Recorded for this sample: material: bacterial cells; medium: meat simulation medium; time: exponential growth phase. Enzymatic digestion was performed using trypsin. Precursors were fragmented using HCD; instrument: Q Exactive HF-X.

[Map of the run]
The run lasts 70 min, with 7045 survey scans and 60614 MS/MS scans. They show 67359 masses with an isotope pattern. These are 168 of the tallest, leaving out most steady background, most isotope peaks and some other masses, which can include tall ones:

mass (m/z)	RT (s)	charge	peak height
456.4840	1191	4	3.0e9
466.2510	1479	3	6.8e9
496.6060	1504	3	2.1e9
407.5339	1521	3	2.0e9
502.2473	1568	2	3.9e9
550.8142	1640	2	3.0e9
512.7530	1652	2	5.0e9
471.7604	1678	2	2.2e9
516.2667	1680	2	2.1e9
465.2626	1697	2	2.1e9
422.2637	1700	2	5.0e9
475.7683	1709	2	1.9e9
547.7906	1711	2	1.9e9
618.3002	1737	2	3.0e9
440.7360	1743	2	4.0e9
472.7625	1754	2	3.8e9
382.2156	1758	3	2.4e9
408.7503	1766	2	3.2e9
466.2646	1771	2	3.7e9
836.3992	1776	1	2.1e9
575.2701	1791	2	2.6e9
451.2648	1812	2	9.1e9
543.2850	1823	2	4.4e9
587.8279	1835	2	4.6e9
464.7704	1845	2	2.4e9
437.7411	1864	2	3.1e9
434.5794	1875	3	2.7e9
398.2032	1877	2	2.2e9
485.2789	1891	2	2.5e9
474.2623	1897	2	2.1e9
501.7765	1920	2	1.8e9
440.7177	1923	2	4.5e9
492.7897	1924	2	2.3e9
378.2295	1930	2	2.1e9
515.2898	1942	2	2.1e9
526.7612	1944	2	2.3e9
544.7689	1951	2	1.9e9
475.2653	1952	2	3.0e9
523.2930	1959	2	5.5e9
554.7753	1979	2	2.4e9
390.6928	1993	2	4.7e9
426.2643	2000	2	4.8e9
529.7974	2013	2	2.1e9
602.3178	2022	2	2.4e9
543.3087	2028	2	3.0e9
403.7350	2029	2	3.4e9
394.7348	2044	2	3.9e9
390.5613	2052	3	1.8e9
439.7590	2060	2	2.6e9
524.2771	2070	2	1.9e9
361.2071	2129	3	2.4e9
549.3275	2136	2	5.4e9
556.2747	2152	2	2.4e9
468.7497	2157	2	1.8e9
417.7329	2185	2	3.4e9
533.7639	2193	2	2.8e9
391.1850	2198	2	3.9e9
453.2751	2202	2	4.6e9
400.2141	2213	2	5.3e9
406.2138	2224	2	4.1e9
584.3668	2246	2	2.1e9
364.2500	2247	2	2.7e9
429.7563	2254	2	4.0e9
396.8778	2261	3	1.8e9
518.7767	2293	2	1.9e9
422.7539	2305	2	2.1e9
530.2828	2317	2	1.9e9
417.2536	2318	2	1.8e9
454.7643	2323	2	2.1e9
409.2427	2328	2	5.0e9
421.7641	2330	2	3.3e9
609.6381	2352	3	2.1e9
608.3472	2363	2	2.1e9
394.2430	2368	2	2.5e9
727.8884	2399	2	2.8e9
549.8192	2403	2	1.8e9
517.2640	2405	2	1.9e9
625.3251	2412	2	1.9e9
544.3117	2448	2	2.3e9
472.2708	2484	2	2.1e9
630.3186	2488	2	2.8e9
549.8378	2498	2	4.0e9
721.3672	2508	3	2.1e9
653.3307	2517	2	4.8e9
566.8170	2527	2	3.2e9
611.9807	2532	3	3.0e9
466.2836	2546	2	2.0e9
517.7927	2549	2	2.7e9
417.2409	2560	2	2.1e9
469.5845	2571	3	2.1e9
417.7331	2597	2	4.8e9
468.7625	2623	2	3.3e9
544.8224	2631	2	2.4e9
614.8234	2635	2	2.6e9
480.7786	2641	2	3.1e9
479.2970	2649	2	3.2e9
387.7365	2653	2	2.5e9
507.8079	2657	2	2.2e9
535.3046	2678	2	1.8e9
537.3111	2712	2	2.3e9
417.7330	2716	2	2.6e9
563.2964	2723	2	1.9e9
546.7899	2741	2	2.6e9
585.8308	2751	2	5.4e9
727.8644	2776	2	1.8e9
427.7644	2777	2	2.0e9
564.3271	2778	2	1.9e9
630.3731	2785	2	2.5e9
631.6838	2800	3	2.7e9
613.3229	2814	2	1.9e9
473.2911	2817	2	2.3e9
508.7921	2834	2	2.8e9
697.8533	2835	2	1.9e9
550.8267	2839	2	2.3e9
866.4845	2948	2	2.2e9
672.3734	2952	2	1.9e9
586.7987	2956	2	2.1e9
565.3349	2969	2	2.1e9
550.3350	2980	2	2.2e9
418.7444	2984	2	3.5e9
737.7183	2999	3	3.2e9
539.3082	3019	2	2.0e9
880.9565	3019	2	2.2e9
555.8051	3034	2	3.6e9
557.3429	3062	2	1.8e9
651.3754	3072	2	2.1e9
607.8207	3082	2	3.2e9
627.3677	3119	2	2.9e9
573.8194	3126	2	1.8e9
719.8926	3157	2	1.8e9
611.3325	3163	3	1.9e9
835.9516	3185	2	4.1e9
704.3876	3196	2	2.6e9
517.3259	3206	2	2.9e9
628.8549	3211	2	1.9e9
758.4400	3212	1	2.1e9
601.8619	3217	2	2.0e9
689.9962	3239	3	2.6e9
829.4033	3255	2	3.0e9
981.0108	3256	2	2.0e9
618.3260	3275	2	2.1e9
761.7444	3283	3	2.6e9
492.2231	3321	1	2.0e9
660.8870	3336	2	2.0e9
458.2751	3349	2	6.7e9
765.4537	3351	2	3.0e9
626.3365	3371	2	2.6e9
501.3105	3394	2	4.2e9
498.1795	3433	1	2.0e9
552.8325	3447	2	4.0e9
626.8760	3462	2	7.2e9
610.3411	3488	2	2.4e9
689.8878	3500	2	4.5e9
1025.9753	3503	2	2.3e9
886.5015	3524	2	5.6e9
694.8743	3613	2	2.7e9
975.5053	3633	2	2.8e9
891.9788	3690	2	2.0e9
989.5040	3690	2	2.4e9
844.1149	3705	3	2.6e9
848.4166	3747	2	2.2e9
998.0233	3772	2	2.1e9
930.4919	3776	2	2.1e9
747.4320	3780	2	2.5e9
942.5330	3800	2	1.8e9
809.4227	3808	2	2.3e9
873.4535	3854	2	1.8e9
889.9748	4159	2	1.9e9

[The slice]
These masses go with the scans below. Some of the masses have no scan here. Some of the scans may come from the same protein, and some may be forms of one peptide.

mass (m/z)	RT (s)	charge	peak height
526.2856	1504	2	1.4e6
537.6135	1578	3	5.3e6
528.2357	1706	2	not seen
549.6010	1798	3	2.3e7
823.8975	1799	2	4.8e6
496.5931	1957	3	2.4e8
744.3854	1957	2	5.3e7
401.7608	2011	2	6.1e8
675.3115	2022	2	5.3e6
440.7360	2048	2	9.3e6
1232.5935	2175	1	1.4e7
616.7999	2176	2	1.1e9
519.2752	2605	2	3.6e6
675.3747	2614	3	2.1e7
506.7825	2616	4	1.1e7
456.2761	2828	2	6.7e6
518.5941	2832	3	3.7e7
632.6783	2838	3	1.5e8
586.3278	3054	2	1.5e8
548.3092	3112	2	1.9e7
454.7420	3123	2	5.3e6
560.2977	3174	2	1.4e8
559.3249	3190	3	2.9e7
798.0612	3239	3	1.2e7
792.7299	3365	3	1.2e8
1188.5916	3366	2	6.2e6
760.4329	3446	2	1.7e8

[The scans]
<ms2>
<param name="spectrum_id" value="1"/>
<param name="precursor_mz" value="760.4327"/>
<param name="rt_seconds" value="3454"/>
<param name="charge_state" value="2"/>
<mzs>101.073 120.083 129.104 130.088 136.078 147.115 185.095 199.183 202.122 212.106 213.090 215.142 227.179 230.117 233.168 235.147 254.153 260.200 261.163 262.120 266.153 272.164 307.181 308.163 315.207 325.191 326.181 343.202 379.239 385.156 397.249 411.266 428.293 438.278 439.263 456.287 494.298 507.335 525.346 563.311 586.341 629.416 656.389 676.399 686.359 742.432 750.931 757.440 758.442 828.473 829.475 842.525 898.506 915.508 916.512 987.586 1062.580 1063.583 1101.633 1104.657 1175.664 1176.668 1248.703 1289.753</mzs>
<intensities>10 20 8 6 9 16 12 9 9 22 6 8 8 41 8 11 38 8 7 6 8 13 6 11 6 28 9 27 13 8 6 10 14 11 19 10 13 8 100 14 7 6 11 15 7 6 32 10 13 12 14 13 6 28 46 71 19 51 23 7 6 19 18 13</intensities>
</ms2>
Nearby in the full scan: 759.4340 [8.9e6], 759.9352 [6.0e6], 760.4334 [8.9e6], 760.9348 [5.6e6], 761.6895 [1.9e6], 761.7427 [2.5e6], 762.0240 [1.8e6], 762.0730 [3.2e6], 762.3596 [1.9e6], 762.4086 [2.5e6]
Annotation: 147.115 is y_1 +K, 260.200 is y_2 +I, 563.311 is y_5 +SES, 676.399 is y_6 +I, 987.586 is y_9 +PTI, 494.298 is y_9^2+, 1101.633 is y_10 +N, 1248.703 is y_11 +F, 272.164 is b_3 +GTI, 129.104 is y_1-18, 130.088 is y_1-17, 254.153 is b_3-18, 120.083 is imm(F)
Sequences that fit:
* GTIFNPTIISESIK [99%]
Source protein: Peptide deformylase (def, A0A9Q3SWC3)
Likely also present: QTLLFSATMPPAIK (2+, m/z 759.43): 230.117 is b_2, 343.202 is b_3, 428.293 is y_4, 456.287 is b_4, 525.346 is y_5, 656.389 is y_6, 757.440 is y_7, 828.473 is y_8, 915.508 is y_9, 1062.580 is y_10, 1175.664 is y_11

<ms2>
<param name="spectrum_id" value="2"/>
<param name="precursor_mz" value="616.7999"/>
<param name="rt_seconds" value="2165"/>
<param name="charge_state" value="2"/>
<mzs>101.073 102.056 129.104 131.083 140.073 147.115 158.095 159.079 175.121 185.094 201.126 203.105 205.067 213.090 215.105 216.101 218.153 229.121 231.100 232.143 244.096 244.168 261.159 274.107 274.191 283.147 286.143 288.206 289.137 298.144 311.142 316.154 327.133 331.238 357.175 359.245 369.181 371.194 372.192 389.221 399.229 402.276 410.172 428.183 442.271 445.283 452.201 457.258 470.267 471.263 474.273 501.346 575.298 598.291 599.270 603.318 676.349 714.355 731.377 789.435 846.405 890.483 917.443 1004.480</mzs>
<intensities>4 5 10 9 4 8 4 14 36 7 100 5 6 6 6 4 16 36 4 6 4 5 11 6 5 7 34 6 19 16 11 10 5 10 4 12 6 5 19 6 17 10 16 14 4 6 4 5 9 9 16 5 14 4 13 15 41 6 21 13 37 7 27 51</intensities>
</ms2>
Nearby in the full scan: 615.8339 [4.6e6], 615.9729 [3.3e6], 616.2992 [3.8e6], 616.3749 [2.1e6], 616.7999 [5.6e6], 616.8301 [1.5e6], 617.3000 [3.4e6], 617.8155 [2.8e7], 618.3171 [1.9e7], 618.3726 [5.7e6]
Annotation: 175.121 is y_1 +R, 288.206 is y_2 +I, 359.245 is y_3 +A, 474.273 is y_4 +D, 603.318 is y_5 +E, 731.377 is y_6 +Q, 846.405 is y_7 +D, 917.443 is y_8 +A, 1004.480 is y_9 +S, 229.121 is b_2 +DL, 316.154 is b_3 +S, 158.095 is y_1-17, 714.355 is y_6-17, 298.144 is b_3-18, 369.181 is b_4-18, 201.126 is a_2, 131.083 is internal SA-28, 159.079 is internal SA, 216.101 is internal DQ-28, 244.096 is internal DQ, 274.107 is internal SAD, 101.073 is imm(Q), 102.056 is imm(E)
Sequences that fit:
* DLSADQEDAIR [99%]
Source protein: Small ribosomal subunit protein uS13 (rpsM, A0A9Q3XSQ0)

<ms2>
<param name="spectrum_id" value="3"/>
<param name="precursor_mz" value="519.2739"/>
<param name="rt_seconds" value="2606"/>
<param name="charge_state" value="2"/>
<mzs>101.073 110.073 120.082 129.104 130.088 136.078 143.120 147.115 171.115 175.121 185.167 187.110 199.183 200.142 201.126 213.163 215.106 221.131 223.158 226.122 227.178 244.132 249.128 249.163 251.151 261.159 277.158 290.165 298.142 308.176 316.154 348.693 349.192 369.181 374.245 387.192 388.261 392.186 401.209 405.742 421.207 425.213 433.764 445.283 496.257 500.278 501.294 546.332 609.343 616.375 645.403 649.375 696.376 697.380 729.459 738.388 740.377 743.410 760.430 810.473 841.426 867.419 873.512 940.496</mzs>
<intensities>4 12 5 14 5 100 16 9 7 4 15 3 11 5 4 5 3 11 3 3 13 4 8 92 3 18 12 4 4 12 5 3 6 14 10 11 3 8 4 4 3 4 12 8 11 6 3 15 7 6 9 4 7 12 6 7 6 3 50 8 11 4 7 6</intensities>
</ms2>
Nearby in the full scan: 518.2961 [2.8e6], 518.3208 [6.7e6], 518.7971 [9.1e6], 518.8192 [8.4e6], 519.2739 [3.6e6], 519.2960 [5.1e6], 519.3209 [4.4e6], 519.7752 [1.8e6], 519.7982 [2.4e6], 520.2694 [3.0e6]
Annotation: 175.121 is y_1 +R, 496.257 is y_4 +ASY, 609.343 is y_5 +I, 738.388 is y_6 +E, 171.115 is b_2 +GL, 143.120 is a_2, 401.209 is internal EIAS, 136.078 is imm(Y)
Sequences that fit:
* GLQ[Deamidated]EIASYR [90%]
Source protein: Small ribosomal subunit protein uS13 (rpsM, A0A9Q3XSQ0)

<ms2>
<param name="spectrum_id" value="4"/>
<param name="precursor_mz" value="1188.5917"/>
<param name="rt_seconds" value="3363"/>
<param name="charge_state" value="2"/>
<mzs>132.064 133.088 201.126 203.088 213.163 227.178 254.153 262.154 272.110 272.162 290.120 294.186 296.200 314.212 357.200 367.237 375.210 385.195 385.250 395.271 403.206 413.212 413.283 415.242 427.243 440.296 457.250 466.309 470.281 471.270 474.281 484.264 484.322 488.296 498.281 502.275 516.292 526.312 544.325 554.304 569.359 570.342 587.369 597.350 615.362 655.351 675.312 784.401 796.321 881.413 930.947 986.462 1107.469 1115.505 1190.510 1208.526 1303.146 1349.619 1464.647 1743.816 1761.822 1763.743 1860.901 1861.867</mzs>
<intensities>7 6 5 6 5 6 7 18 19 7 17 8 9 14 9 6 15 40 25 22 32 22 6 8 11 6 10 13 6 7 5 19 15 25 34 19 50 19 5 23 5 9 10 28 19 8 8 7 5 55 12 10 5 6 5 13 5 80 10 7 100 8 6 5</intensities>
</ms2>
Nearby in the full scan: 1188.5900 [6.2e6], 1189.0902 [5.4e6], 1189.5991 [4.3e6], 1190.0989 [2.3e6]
Annotation: 294.186 is y_2 +FK, 457.250 is y_3 +Y, 554.304 is y_4 +P, 655.351 is y_5 +T, 784.401 is y_6 +E, 986.462 is y_8 +SD, 1115.505 is y_9 +E, 1349.619 is y_11 +PH, 675.312 is y_11^2+, 1464.647 is y_12 +D, 1761.822 is y_15 +PSL, 881.413 is y_15^2+, 1860.901 is y_16 +V, 930.947 is y_16^2+, 203.088 is b_2 +MA, 290.120 is b_3 +S, 403.206 is b_4 +I, 516.292 is b_5 +L, 615.362 is b_6 +V, 1743.816 is y_15-18, 272.110 is b_3-18, 385.195 is b_4-18, 498.281 is b_5-18, 597.350 is b_6-18, 375.210 is a_4, 488.296 is a_5, 587.369 is a_6, 201.126 is internal SI, 213.163 is internal LV, 227.178 is internal IL, 254.153 is internal ASI-18, 272.162 is internal ASI, 296.200 is internal SIL-18, 314.212 is internal SIL, 385.250 is internal ASIL, 413.212 is internal PSLD, 413.283 is internal SILV
Sequences that fit:
* MASILVPSLDPHESDETPYFK [95%]
Source protein: Peptide deformylase (def, A0A9Q3SWC3)

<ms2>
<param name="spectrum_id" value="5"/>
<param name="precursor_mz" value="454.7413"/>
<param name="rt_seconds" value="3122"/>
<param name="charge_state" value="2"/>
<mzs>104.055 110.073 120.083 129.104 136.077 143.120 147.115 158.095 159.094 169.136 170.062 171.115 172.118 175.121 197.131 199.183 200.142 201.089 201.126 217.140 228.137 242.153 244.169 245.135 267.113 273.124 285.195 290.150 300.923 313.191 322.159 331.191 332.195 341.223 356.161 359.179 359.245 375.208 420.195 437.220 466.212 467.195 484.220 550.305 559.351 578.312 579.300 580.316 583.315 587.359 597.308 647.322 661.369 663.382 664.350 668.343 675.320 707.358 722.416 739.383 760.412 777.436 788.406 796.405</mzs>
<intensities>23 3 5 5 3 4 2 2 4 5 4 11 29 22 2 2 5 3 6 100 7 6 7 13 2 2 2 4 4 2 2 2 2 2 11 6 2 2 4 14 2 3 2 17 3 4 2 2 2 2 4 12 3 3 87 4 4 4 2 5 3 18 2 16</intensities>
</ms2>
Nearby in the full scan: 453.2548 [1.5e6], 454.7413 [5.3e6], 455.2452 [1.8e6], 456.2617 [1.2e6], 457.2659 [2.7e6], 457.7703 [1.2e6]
Annotation: 175.121 is y_1 +R, 290.150 is y_2 +D, 437.220 is y_3 +F, 550.305 is y_4 +L, 664.350 is y_5 +N, 777.436 is y_6 +I, 245.135 is b_2 +MI, 359.179 is b_3 +N, 158.095 is y_1-17, 273.124 is y_2-17, 420.195 is y_3-17, 647.322 is y_5-17, 760.412 is y_6-17, 217.140 is a_2, 200.142 is internal IN-28, 228.137 is internal IN, 341.223 is internal INL, 375.208 is internal NLF, 104.055 is imm(M), 120.083 is imm(F)
Sequences that fit:
* MINLFDR [99%]
Source protein: UDP-N-acetylglucosamine--peptide N-acetylglucosaminyltransferase stabilizing protein GtfB (gtfB, A0ABM9V662)

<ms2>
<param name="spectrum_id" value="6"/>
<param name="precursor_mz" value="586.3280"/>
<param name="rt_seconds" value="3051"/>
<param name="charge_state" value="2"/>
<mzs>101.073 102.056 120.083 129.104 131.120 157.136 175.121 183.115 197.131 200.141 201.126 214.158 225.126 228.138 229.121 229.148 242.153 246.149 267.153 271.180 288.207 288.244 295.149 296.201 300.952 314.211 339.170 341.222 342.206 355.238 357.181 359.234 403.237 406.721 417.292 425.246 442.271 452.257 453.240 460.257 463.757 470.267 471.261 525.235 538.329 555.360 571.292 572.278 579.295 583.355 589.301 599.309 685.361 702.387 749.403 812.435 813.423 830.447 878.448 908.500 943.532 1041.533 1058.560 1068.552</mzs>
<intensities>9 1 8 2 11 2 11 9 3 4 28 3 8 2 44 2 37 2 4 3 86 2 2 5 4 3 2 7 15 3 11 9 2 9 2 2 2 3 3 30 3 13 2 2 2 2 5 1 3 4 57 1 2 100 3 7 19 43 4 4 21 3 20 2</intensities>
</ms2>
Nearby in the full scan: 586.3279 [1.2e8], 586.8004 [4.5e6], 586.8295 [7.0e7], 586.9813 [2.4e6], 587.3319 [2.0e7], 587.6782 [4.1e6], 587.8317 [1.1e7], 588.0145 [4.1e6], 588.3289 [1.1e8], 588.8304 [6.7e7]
Annotation: 175.121 is y_1 +R, 288.207 is y_2 +L, 403.237 is y_3 +D, 460.257 is y_4 +G, 589.301 is y_5 +E, 702.387 is y_6 +L, 830.447 is y_7 +Q, 943.532 is y_8 +L, 1058.560 is y_9 +D, 229.121 is b_2 +LD, 342.206 is b_3 +L, 470.267 is b_4 +Q, 583.355 is b_5 +L, 271.180 is y_2-17, 571.292 is y_5-18, 572.278 is y_5-17, 685.361 is y_6-17, 812.435 is y_7-18, 813.423 is y_7-17, 406.721 is y_7-18^2+, 463.757 is y_8-17^2+, 1041.533 is y_9-17, 452.257 is b_4-18, 453.240 is b_4-17, 201.126 is a_2, 314.211 is a_3, 442.271 is a_4, 555.360 is a_5, 214.158 is internal LQ-28, 242.153 is internal LQ, 355.238 is internal LQL, 357.181 is internal DLQ, 101.073 is imm(Q), 102.056 is imm(E)
Sequences that fit:
* LDLQLEGDLR [99%]
Source protein: Small ribosomal subunit protein uS13 (rpsM, A0A9Q3XSQ0)

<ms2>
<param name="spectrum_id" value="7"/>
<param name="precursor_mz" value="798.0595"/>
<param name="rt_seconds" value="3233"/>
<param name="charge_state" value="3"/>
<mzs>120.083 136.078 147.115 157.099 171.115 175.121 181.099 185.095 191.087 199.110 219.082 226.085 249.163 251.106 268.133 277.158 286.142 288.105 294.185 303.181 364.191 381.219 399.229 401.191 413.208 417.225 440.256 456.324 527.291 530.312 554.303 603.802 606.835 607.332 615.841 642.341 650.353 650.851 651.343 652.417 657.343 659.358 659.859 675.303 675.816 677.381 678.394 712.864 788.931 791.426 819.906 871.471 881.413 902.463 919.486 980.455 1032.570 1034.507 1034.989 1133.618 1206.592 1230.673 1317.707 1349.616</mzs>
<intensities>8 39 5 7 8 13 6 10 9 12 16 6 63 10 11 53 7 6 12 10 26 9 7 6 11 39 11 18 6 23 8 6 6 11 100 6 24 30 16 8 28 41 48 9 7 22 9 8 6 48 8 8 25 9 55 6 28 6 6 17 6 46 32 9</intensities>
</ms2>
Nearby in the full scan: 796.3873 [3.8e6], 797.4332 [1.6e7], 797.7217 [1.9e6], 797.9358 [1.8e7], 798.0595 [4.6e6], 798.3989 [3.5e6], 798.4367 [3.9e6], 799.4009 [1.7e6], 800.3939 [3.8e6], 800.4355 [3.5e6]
Compared with scan 4, the neutral mass is about 15.99 Da heavier. The peaks in common include scan 4's y_2, y_4, y_11 and y_15^2+. Shifted by that mass: scan 4's b_2 to 219.082.
Annotation: 147.115 is y_1 +K, 294.185 is y_2 +F, 554.303 is y_4 +PY, 1349.616 is y_11, 881.413 is y_15^2+, 219.082 is b_2 +M[Oxidation]A, 277.158 is y_2-17, 288.105 is b_3-18, 401.191 is b_4-18, 191.087 is a_2, 120.083 is imm(F), 136.078 is imm(Y)
Sequences that fit:
* M[Oxidation]ASILVPSLDPHESDETPYFK [70%]
* another sequence or form [30%]
Source protein: Peptide deformylase (def, A0A9Q3SWC3), if the peptide is right
Likely also present: LYSPTLQNFINQR (2+, m/z 797.43): 175.121 is y_1, 303.181 is y_2, 364.191 is b_3, 417.225 is y_3, 530.312 is y_4, 677.381 is y_5, 791.426 is y_6, 919.486 is y_7, 1032.570 is y_8, 1133.618 is y_9, 1230.673 is y_10, 1317.707 is y_11

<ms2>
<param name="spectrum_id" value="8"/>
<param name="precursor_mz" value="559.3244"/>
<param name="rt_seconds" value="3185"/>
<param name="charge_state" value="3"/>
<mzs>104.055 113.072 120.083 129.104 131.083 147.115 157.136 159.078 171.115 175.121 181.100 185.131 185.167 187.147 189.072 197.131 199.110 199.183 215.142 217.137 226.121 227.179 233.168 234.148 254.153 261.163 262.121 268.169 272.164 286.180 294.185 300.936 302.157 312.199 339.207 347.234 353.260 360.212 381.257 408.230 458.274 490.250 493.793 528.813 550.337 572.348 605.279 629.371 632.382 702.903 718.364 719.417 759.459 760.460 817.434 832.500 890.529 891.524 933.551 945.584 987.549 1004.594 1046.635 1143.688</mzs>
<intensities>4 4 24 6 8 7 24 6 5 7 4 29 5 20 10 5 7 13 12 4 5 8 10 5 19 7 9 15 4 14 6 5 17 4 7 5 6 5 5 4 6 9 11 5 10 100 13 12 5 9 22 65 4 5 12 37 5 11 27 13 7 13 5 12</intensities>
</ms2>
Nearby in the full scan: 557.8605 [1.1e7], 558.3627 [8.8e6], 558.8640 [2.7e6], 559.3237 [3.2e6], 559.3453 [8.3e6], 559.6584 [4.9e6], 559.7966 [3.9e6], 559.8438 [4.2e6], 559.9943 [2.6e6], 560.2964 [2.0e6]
Compared with scan 1, this peptide measures about 156.10 Da heavier. Recurring here: scan 1's b_3. Shifted by that mass, divided by the ion's charge: scan 1's y_5 to 719.417 (y_6 here), y_6 to 832.500 (y_7 here), y_9 to 1143.688 (y_10 here), y_9^2+ to 572.348 (y_10^2+ here).
Annotation: 175.121 is y_1 +R, 632.382 is y_5, 719.417 is y_6 +S, 360.212 is y_6^2+, 832.500 is y_7 +I, 945.584 is y_8 +I, 1046.635 is y_9 +T, 1143.688 is y_10 +P, 572.348 is y_10^2+, 629.371 is y_11^2+ +N, 702.903 is y_12^2+ +F, 159.078 is b_2 +GT, 272.164 is b_3 +I, 254.153 is b_3-18, 131.083 is a_2, 171.115 is internal PT-28, 181.100 is internal PT-18, 187.147 is internal TI-28, 197.131 is internal TI-18, 199.110 is internal PT, 199.183 is internal II-28, 215.142 is internal TI, 227.179 is internal II, 233.168 is internal IF-28, 261.163 is internal IF, 262.121 is internal FN, 294.185 is internal PTI-18, 312.199 is internal PTI, 120.083 is imm(F)
Sequences that fit:
* GTIFNPTIISESIKR [99%]
Source protein: Peptide deformylase (def, A0A9Q3SWC3)

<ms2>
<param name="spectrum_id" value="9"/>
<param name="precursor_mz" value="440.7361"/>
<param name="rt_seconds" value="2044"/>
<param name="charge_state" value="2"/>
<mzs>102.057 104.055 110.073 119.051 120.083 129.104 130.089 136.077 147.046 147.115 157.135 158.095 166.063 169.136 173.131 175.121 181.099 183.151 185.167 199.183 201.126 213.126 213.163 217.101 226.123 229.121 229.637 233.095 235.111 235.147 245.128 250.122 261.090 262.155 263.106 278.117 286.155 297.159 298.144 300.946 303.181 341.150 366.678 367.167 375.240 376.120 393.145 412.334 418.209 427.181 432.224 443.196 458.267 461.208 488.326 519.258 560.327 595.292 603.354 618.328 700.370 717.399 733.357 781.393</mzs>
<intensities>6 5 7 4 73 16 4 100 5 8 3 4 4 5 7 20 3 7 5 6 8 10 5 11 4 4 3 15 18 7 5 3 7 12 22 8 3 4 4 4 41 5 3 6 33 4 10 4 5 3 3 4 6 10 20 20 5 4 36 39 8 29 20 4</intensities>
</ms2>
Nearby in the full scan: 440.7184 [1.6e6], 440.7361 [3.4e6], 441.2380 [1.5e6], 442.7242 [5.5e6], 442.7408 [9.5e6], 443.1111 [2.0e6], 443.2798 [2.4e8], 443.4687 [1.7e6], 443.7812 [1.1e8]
Annotation: 175.121 is y_1 +R, 262.155 is y_2 +S, 375.240 is y_3 +I, 488.326 is y_4 +I, 603.354 is y_5 +D, 717.399 is y_6 +N, 278.117 is b_2 +YN, 393.145 is b_3 +D, 158.095 is y_1-17, 245.128 is y_2-17, 700.370 is y_6-17, 261.090 is b_2-17, 376.120 is b_3-17, 250.122 is a_2, 432.224 is precursor-17^2+, 136.077 is imm(Y)
Sequences that fit:
* YNDIISR [99%]
Source protein: Uncharacterized protein (C122C_0623, A0A9Q3SY62)

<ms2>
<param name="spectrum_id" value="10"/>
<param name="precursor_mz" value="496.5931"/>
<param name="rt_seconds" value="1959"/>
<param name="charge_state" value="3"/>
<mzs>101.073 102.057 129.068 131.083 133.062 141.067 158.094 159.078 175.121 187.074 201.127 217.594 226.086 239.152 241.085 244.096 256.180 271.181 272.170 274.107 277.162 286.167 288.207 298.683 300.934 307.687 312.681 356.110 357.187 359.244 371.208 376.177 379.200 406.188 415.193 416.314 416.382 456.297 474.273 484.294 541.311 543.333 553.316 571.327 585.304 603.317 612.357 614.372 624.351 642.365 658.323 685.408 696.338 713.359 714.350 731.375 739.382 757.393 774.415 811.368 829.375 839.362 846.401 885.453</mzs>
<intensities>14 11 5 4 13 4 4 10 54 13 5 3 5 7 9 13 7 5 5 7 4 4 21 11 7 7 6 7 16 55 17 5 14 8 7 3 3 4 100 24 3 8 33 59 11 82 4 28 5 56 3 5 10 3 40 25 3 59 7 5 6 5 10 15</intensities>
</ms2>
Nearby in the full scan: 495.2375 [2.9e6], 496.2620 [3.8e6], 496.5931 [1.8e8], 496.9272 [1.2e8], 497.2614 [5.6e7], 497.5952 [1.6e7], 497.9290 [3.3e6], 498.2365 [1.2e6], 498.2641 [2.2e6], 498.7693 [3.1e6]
Compared with scan 2, the neutral mass is about 255.17 Da heavier. Recurring here: that scan's y_1, y_2, y_3, y_4, y_5, y_6 and y_7. Shifted by that mass: scan 2's b_2 to 484.294 (b_4 here), b_3 to 571.327 (b_5 here).
Annotation: 175.121 is y_1 +R, 288.207 is y_2 +I, 359.244 is y_3 +A, 474.273 is y_4 +D, 603.317 is y_5 +E, 731.375 is y_6 +Q, 846.401 is y_7 +D, 256.180 is b_2 +VR, 371.208 is b_3 +D, 484.294 is b_4 +L, 571.327 is b_5 +S, 286.167 is b_5^2+, 642.365 is b_6 +A, 757.393 is b_7 +D, 379.200 is b_7^2+, 885.453 is b_8 +Q, 158.094 is y_1-17, 271.181 is y_2-17, 585.304 is y_5-18, 714.350 is y_6-17, 357.187 is y_6-18^2+, 829.375 is y_7-17, 415.193 is y_7-17^2+, 239.152 is b_2-17, 553.316 is b_5-18, 277.162 is b_5-18^2+, 624.351 is b_6-18, 312.681 is b_6-18^2+, 739.382 is b_7-18, 456.297 is a_4, 543.333 is a_5, 614.372 is a_6, 131.083 is internal SA-28, 141.067 is internal SA-18, 159.078 is internal SA, 187.074 is internal AD, 201.127 is internal LS, 244.096 is internal DQ, 274.107 is internal SAD, 101.073 is imm(Q), 102.057 is imm(E)
Sequences that fit:
* VRDLSADQEDAIR [99%]
Source protein: Small ribosomal subunit protein uS13 (rpsM, A0A9Q3XSQ0)

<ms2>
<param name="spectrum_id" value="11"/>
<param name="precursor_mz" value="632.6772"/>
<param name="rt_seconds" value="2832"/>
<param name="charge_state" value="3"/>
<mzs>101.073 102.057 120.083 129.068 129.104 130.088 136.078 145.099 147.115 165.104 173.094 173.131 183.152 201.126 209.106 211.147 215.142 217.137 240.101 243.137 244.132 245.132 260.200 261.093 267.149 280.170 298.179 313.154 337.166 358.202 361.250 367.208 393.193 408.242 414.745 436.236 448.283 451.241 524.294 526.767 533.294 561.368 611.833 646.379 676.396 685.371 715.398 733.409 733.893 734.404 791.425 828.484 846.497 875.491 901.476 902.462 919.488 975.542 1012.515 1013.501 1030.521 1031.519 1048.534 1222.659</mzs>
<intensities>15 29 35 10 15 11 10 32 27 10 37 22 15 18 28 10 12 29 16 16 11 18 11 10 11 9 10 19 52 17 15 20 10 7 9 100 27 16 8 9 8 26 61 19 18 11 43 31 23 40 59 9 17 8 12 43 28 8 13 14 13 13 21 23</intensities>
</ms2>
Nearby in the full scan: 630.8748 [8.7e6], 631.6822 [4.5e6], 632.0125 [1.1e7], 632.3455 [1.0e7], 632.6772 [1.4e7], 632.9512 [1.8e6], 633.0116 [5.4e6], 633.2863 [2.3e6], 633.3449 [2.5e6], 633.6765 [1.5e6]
Annotation: 147.115 is y_1 +K, 1012.515 is y_9, 1222.659 is y_11 +PL, 611.833 is y_11^2+, 685.371 is y_12^2+ +F, 733.893 is y_13^2+ +P, 173.094 is b_2 +TA, 244.132 is b_3 +A, 129.104 is y_1-18, 130.088 is y_1-17, 201.126 is y_2-17, 313.154 is b_4-18, 145.099 is a_2, 280.170 is internal PLS-18, 298.179 is internal PLS, 101.073 is imm(Q), 102.057 is imm(E), 120.083 is imm(F)
Sequences that fit:
* TAASVPFPLSEEHAQLAK [90%]
Source protein: Peptide deformylase (def, A0A9Q3SWC3)
Likely also present: AHQVPLSLEQNDLSTLK (3+, m/z 631.68): 209.106 is b_2, 260.200 is y_2, 337.166 is b_3, 361.250 is y_3, 436.236 is b_4, 448.283 is y_4, 533.294 is b_5, 561.368 is y_5, 646.379 is b_6, 676.396 is y_6, 733.409 is b_7, 846.497 is b_8, 975.542 is b_9

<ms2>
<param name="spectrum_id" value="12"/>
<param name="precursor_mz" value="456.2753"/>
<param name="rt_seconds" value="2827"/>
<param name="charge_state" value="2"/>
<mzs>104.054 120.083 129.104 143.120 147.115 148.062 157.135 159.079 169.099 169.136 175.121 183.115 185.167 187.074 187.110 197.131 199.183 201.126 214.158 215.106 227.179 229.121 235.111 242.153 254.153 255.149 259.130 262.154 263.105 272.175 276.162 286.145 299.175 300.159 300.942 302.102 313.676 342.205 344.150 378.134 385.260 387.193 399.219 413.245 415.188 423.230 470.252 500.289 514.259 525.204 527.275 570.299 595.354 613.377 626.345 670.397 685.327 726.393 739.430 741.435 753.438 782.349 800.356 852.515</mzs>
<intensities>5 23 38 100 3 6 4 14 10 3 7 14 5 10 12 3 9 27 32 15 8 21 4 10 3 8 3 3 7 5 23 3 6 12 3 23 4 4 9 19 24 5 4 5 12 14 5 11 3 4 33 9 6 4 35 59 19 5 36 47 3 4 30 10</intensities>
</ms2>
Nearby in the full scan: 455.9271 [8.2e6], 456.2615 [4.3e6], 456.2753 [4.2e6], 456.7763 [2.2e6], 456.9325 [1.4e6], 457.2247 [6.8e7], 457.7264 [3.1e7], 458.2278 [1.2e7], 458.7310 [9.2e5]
Annotation: 175.121 is y_1 +R, 272.175 is y_2 +P, 385.260 is y_3 +L, 500.289 is y_4 +D, 613.377 is y_5 +I, 670.397 is y_6 +G, 741.435 is y_7 +A, 242.153 is b_2 +[Carbamidomethyl]-IA, 299.175 is b_3 +G, 255.149 is y_2-17, 143.120 is a_1, 214.158 is a_2, 286.145 is internal GID, 342.205 is internal IDL
Sequences that fit:
* [Carbamidomethyl]-IAGIDLPR [85%]
* another sequence or form [15%]
Source protein: Small ribosomal subunit protein uS13 (rpsM, A0A9Q3XSQ0)

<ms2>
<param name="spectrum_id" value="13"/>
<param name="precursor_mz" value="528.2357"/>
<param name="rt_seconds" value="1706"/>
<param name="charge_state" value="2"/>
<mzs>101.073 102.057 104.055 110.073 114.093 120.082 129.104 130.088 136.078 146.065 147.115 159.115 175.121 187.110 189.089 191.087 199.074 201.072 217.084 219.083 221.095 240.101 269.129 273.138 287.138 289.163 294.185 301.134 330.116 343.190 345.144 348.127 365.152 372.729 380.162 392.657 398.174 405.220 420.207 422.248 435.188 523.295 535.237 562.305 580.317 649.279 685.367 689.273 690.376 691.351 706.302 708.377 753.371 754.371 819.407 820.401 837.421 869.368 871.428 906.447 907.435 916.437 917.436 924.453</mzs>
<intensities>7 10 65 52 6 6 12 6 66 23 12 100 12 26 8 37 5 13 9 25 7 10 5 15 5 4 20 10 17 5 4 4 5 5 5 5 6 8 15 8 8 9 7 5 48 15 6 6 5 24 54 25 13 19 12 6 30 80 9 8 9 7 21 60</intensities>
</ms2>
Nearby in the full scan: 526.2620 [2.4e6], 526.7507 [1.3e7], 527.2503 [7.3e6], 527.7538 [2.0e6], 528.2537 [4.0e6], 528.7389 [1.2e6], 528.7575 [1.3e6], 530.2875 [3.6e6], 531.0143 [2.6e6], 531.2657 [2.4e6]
Annotation: 175.121 is y_1 +R, 289.163 is y_2 +N, 420.207 is y_3 +M, 535.237 is y_4 +D, 649.279 is y_5 +N, 706.302 is y_6 +G, 869.368 is y_7 +Y, 435.188 is y_7^2+, 187.110 is b_2 +SV, 689.273 is y_6-17, 345.144 is y_6-17^2+, 159.115 is a_2, 221.095 is internal YG, 104.055 is imm(M), 136.078 is imm(Y)
Sequences that fit:
* SVYGNDMNR [90%]
Source protein: UDP-N-acetylglucosamine--peptide N-acetylglucosaminyltransferase stabilizing protein GtfB (gtfB, A0ABM9V662)
Likely also present: MSEQGTQFK (2+, m/z 528.25): 147.115 is y_1, 219.083 is b_2, 294.185 is y_2, 348.127 is b_3, 422.248 is y_3, 523.295 is y_4, 580.317 is y_5, 708.377 is y_6, 837.421 is y_7, 924.453 is y_8

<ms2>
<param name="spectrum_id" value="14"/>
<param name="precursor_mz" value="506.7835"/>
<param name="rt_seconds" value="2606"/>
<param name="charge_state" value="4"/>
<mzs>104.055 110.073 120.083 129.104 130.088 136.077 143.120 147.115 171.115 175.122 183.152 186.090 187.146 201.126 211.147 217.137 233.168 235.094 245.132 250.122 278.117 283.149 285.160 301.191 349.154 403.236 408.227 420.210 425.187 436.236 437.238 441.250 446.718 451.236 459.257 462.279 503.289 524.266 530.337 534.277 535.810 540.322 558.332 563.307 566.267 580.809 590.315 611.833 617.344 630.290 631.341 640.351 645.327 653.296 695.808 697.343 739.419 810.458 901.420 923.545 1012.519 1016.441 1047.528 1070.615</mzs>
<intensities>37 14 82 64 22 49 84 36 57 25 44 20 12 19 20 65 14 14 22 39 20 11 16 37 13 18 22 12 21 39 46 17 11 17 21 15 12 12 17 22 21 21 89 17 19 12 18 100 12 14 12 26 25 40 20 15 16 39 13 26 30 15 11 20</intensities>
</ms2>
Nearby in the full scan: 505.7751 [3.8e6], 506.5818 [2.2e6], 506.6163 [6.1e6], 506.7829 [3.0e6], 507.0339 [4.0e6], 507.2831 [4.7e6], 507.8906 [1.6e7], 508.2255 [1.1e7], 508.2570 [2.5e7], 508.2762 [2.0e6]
Compared with scan 11, the neutral mass is about 128.10 Da heavier. Recurring here: scan 11's y_1, y_9 and y_11^2+. Moved by the same mass: that scan's b_2 to 301.191 (b_3 here).
Annotation: 147.115 is y_1 +K, 530.337 is y_5, 1012.519 is y_9, 563.307 is y_10^2+ +L, 611.833 is y_11^2+ +P, 408.227 is y_11^3+, 301.191 is b_3 +KTA, 558.332 is b_6 +ASV, 129.104 is y_1-18, 130.088 is y_1-17, 201.126 is y_2-17, 441.250 is b_5-18, 540.322 is b_6-18, 110.073 is imm(H), 120.083 is imm(F)
Sequences that fit:
* KTAASVPFPLSEEHAQLAK [90%]
Source protein: Peptide deformylase (def, A0A9Q3SWC3)

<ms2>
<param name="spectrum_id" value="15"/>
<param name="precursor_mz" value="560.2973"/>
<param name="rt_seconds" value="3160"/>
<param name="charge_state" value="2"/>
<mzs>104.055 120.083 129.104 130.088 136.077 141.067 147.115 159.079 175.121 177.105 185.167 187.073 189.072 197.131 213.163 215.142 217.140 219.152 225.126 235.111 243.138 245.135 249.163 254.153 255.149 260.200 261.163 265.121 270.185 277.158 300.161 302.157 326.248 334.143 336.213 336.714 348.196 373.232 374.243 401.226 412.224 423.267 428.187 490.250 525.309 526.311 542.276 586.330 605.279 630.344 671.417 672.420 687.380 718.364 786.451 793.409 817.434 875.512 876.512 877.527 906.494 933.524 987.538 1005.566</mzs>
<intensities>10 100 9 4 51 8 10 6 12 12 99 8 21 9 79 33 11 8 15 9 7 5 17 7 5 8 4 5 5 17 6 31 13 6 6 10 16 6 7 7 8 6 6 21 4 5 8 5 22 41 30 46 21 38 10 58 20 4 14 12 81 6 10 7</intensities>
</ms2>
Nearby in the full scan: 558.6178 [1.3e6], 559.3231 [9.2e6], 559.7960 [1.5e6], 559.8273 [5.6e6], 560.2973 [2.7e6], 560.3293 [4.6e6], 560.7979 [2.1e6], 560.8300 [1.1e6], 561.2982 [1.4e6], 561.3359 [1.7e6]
Annotation: 147.115 is y_1 +K, 260.200 is y_2 +L, 423.267 is y_3 +Y, 586.330 is y_4 +Y, 687.380 is y_5 +T, 786.451 is y_6 +V, 933.524 is y_7 +F, 187.073 is b_2 +AD, 334.143 is b_3 +F, 129.104 is y_1-18, 130.088 is y_1-17, 159.079 is a_2, 348.196 is internal FVT, 428.187 is internal TYY, 120.083 is imm(F), 136.077 is imm(Y)
Sequences that fit:
* ADFVTYYLK [98%]
Source protein: UDP-N-acetylglucosamine--peptide N-acetylglucosaminyltransferase stabilizing protein GtfB (gtfB, A0ABM9V662)
Likely also present: MGLVLDMSPR (2+, m/z 559.79): 175.121 is y_1, 189.072 is b_2, 302.157 is b_3, 401.226 is b_4, 490.250 is y_4, 605.279 is y_5, 718.364 is y_6, 817.434 is y_7, 987.538 is y_9

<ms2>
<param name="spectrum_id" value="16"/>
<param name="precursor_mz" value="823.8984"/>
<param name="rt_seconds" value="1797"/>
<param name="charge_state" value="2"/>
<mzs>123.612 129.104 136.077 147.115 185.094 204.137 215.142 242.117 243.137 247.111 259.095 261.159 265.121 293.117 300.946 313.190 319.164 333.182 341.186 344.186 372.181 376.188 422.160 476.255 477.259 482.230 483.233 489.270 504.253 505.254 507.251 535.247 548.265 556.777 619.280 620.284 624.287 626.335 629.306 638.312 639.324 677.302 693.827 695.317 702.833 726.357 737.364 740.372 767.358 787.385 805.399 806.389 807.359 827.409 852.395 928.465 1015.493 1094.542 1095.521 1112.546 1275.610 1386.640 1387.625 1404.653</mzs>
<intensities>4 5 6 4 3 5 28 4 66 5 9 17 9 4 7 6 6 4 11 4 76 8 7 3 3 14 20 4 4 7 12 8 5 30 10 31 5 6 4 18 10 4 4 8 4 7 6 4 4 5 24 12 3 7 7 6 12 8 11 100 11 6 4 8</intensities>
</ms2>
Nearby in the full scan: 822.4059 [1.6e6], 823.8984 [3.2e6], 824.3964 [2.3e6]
Annotation: 147.115 is y_1 +K, 261.159 is y_2 +N, 376.188 is y_3 +D, 489.270 is y_4 +I, 626.335 is y_5 +H, 740.372 is y_6 +N, 827.409 is y_7 +S, 928.465 is y_8 +T, 1015.493 is y_9 +S, 1112.546 is y_10 +P, 556.777 is y_10^2+, 1275.610 is y_11 +Y, 638.312 is y_11^2+, 1404.653 is y_12 +E, 702.833 is y_12^2+, 767.358 is y_13^2+ +E, 243.137 is b_2 +IE, 372.181 is b_3 +E, 535.247 is b_4 +Y, 1386.640 is b_12, 129.104 is y_1-18, 1094.542 is y_10-18, 1095.521 is y_10-17, 548.265 is y_10-17^2+, 629.306 is y_11-18^2+, 1387.625 is y_12-17, 693.827 is y_12-18^2+, 215.142 is a_2, 344.186 is a_3, 507.251 is a_4, 185.094 is internal PS, 259.095 is internal EE, 265.121 is internal EY-28, 293.117 is internal EY, 422.160 is internal EEY, 136.077 is imm(Y)
Sequences that fit:
* IEEYPSTSNHIDNK [99%]
Source protein: Uncharacterized protein (C122C_0623, A0A9Q3SY62)

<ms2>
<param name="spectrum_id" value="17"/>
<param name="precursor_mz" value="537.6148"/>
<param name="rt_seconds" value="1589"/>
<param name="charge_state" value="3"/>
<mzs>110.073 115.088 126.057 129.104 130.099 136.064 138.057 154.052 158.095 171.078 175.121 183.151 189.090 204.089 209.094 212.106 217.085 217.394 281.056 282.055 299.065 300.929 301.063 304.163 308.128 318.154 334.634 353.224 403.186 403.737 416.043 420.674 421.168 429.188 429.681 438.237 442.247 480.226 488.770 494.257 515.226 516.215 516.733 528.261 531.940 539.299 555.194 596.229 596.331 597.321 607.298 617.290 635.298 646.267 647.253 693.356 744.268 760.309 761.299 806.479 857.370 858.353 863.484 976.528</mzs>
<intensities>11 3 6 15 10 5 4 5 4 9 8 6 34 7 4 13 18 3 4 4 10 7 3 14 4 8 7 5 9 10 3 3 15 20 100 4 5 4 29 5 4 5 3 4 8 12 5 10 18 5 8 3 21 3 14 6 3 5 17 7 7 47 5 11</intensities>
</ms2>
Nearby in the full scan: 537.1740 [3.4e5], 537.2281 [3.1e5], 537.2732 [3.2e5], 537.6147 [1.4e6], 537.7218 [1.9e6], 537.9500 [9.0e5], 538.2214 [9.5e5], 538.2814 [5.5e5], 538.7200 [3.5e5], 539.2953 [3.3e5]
Annotation: no ion series assigned
Sequences that fit: none found

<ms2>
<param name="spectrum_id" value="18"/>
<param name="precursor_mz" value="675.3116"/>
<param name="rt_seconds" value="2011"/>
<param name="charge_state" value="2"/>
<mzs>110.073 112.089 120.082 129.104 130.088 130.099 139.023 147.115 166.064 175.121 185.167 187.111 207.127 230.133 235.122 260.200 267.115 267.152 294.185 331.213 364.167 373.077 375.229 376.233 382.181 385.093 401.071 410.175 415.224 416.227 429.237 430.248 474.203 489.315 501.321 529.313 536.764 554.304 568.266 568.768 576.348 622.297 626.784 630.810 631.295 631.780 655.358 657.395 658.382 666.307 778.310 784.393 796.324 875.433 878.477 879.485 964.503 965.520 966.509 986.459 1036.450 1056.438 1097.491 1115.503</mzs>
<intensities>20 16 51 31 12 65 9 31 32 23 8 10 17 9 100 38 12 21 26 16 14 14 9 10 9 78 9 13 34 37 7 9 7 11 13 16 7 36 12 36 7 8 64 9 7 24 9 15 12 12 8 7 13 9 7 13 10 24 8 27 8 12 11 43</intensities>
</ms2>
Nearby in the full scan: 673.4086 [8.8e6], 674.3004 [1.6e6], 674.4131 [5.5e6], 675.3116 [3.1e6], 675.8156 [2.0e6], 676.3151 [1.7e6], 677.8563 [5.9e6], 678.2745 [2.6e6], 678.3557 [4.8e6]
Compared with scan 4, the neutral mass is about 1026.56 Da lighter. Recurring here: scan 4's y_2, y_4, y_5, y_6, y_8 and y_9.
Annotation: 147.115 is y_1 +K, 294.185 is y_2 +F, 554.304 is y_4 +PY, 655.358 is y_5 +T, 784.393 is y_6 +E, 986.459 is y_8 +SD, 1115.503 is y_9 +E, 626.784 is y_10^2+ +H, 235.122 is b_2 +PH, 364.167 is b_3 +E, 796.324 is b_7, 1056.438 is b_9 +PY, 129.104 is y_1-18, 130.088 is y_1-17, 1097.491 is y_9-18, 778.310 is b_7-18, 207.127 is a_2, 666.307 is precursor-18^2+, 110.073 is imm(H), 120.082 is imm(F)
Sequences that fit:
* PHESDETPYFK [99%]
Source protein: Peptide deformylase (def, A0A9Q3SWC3)

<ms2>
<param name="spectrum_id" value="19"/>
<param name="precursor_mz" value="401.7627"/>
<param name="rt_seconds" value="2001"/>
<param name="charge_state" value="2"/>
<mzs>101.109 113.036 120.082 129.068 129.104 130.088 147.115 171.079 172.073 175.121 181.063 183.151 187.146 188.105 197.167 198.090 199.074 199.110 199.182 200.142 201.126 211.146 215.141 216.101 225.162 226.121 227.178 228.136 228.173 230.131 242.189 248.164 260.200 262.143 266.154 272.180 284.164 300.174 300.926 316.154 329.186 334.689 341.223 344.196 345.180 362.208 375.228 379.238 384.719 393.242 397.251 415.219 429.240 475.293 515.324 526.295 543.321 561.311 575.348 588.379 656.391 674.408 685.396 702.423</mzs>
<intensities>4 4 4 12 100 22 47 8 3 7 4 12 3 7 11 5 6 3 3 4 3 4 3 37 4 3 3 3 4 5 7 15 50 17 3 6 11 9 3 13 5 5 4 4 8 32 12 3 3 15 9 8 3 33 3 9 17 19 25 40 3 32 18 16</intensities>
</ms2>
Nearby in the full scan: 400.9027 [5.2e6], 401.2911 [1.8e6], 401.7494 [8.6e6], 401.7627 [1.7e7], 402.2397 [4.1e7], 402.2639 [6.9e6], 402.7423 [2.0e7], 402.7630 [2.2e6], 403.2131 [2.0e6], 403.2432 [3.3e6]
Annotation: 147.115 is y_1 +K, 260.200 is y_2 +I, 375.228 is y_3 +D, 575.348 is y_5 +SL, 228.173 is b_2 +KV, 543.321 is b_5 +SLD, 129.104 is y_1-18, 130.088 is y_1-17, 242.189 is y_2-18, 211.146 is b_2-17, 526.295 is b_5-17, 101.109 is a_1, 515.324 is a_5, 316.154 is internal SLD, 429.240 is internal SLDI
Sequences that fit:
* KVSLDIK [99%]
Source protein: Small ribosomal subunit protein uS13 (rpsM, A0A9Q3XSQ0)

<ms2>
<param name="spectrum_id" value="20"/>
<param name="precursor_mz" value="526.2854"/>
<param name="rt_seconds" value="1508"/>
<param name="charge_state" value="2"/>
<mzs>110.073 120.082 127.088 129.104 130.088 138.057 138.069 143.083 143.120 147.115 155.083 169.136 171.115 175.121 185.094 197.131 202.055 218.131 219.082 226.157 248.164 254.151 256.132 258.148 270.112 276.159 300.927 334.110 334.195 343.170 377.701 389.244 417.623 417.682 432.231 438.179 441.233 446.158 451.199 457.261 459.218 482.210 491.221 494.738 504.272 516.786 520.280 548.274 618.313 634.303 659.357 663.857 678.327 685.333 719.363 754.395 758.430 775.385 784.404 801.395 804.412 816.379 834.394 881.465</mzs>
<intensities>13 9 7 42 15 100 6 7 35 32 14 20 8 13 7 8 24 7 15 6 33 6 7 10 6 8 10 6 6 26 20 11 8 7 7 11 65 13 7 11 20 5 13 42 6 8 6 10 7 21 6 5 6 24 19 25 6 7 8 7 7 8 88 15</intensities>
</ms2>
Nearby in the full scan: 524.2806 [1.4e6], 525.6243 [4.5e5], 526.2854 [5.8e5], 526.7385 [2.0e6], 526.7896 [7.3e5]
Annotation: 147.115 is y_1 +K, 248.164 is y_2 +T, 548.274 is y_5 +GQN[Deamidated], 685.333 is y_6 +H, 343.170 is y_6^2+, 784.404 is y_7 +V, 881.465 is y_8 +P, 441.233 is y_8^2+, 171.115 is b_2 +GL, 804.412 is b_8, 129.104 is y_1-18, 130.088 is y_1-17, 432.231 is y_8-18^2+, 143.120 is a_2, 438.179 is internal HGQN[Deamidated], 634.303 is internal PVHGQN[Deamidated], 110.073 is imm(H)
Sequences that fit:
* GLPVHGQN[Deamidated]TK [85%]
* GLPVHGQ[Deamidated]NTK [10%]
Source protein: Small ribosomal subunit protein uS13 (rpsM, A0A9Q3XSQ0)

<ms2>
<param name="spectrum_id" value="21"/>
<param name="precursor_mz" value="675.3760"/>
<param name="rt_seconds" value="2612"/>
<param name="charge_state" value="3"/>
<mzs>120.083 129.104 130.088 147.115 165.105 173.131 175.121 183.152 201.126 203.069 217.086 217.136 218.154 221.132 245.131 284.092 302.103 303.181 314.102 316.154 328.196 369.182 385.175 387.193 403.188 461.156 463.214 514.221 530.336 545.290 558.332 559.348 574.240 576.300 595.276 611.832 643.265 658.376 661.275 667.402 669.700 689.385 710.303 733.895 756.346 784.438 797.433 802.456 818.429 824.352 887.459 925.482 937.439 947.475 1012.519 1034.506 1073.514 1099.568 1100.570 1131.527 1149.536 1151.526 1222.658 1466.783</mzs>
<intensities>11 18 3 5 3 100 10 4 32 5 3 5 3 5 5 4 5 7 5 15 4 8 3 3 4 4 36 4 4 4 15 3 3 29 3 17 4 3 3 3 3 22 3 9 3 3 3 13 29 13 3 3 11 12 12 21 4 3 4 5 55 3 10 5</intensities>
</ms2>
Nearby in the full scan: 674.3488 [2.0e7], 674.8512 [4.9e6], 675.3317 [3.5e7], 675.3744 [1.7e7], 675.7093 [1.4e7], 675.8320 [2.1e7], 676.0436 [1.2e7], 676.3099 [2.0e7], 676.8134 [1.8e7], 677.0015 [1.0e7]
The same neutral mass as scan 14, in a different charge state and at about the same time. Recurring here: that scan's b_6, y_1, y_5, y_9 and y_11^2+.
Annotation: 147.115 is y_1 +K, 218.154 is y_2 +A, 530.336 is y_5 +AQL, 667.402 is y_6 +H, 925.482 is y_8 +EE, 1012.519 is y_9 +S, 1222.658 is y_11 +PL, 611.832 is y_11^2+, 1466.783 is y_13 +PF, 733.895 is y_13^2+, 558.332 is b_6, 328.196 is b_7^2+ +P, 802.456 is b_8 +F, 129.104 is y_1-18, 130.088 is y_1-17, 201.126 is y_2-17, 818.429 is y_15-17^2+, 221.132 is b_5-18^2+, 784.438 is b_8-18, 669.700 is precursor-17^3+, 120.083 is imm(F)
Sequences that fit:
* KTAASVPFPLSEEHAQLAK [99%]
Source protein: Peptide deformylase (def, A0A9Q3SWC3)
Likely also present: EGDIINDGFDEK (2+, m/z 676.31): 302.103 is b_3, 595.276 is y_5, 710.303 is y_6, 824.352 is y_7, 937.439 is y_8

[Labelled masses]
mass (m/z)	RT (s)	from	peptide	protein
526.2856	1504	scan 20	GLPVHGQN[Deamidated]TK (site uncertain)	rpsM
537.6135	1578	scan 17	unlabelled	-
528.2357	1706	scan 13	SVYGNDMNR	gtfB
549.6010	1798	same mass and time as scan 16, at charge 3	IEEYPSTSNHIDNK	Uncharacterized protein (A0A9Q3SY62)
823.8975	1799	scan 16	IEEYPSTSNHIDNK	Uncharacterized protein (A0A9Q3SY62)
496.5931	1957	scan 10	VRDLSADQEDAIR	rpsM
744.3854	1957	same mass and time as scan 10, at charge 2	VRDLSADQEDAIR	rpsM
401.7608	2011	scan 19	KVSLDIK	rpsM
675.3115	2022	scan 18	PHESDETPYFK	def
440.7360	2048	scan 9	YNDIISR	Uncharacterized protein (A0A9Q3SY62)
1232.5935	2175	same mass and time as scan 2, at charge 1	DLSADQEDAIR	rpsM
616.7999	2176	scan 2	DLSADQEDAIR	rpsM
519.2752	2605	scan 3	GLQ[Deamidated]EIASYR	rpsM
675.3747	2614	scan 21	KTAASVPFPLSEEHAQLAK	def
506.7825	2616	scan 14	KTAASVPFPLSEEHAQLAK	def
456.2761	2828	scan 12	[Carbamidomethyl]-IAGIDLPR	rpsM
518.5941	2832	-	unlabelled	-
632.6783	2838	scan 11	TAASVPFPLSEEHAQLAK	def
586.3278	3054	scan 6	LDLQLEGDLR	rpsM
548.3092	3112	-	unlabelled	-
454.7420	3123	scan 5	MINLFDR	gtfB
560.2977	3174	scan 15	ADFVTYYLK	gtfB
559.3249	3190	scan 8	GTIFNPTIISESIKR	def
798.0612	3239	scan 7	M[Oxidation]ASILVPSLDPHESDETPYFK (uncertain)	def, if the peptide is right
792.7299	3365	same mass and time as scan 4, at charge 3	MASILVPSLDPHESDETPYFK	def
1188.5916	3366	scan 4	MASILVPSLDPHESDETPYFK	def
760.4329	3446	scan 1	GTIFNPTIISESIK	def

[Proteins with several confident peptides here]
- Scans 1, 4, 8, 11, 14, 18 and 21: 6 peptides of Peptide deformylase (def, A0A9Q3SWC3). These scans cover residues 20-38 and 75-110 of its 192 residues. Scan 7 may belong here too.
- Scans 2, 3, 6, 10, 12, 19 and 20: 7 peptides of Small ribosomal subunit protein uS13 (rpsM, A0A9Q3XSQ0). These scans cover residues 4-11, 45-57, 63-72, 74-89 and 96-105 of its 123 residues.
- Scans 5, 13 and 15: 3 peptides of UDP-N-acetylglucosamine--peptide N-acetylglucosaminyltransferase stabilizing protein GtfB (gtfB, A0ABM9V662). These scans cover residues 1-7 and 177-194 of its 442 residues.
- Scans 9 and 16: 2 peptides of Uncharacterized protein (C122C_0623, A0A9Q3SY62). These scans cover residues 46-59 and 74-80 of its 99 residues.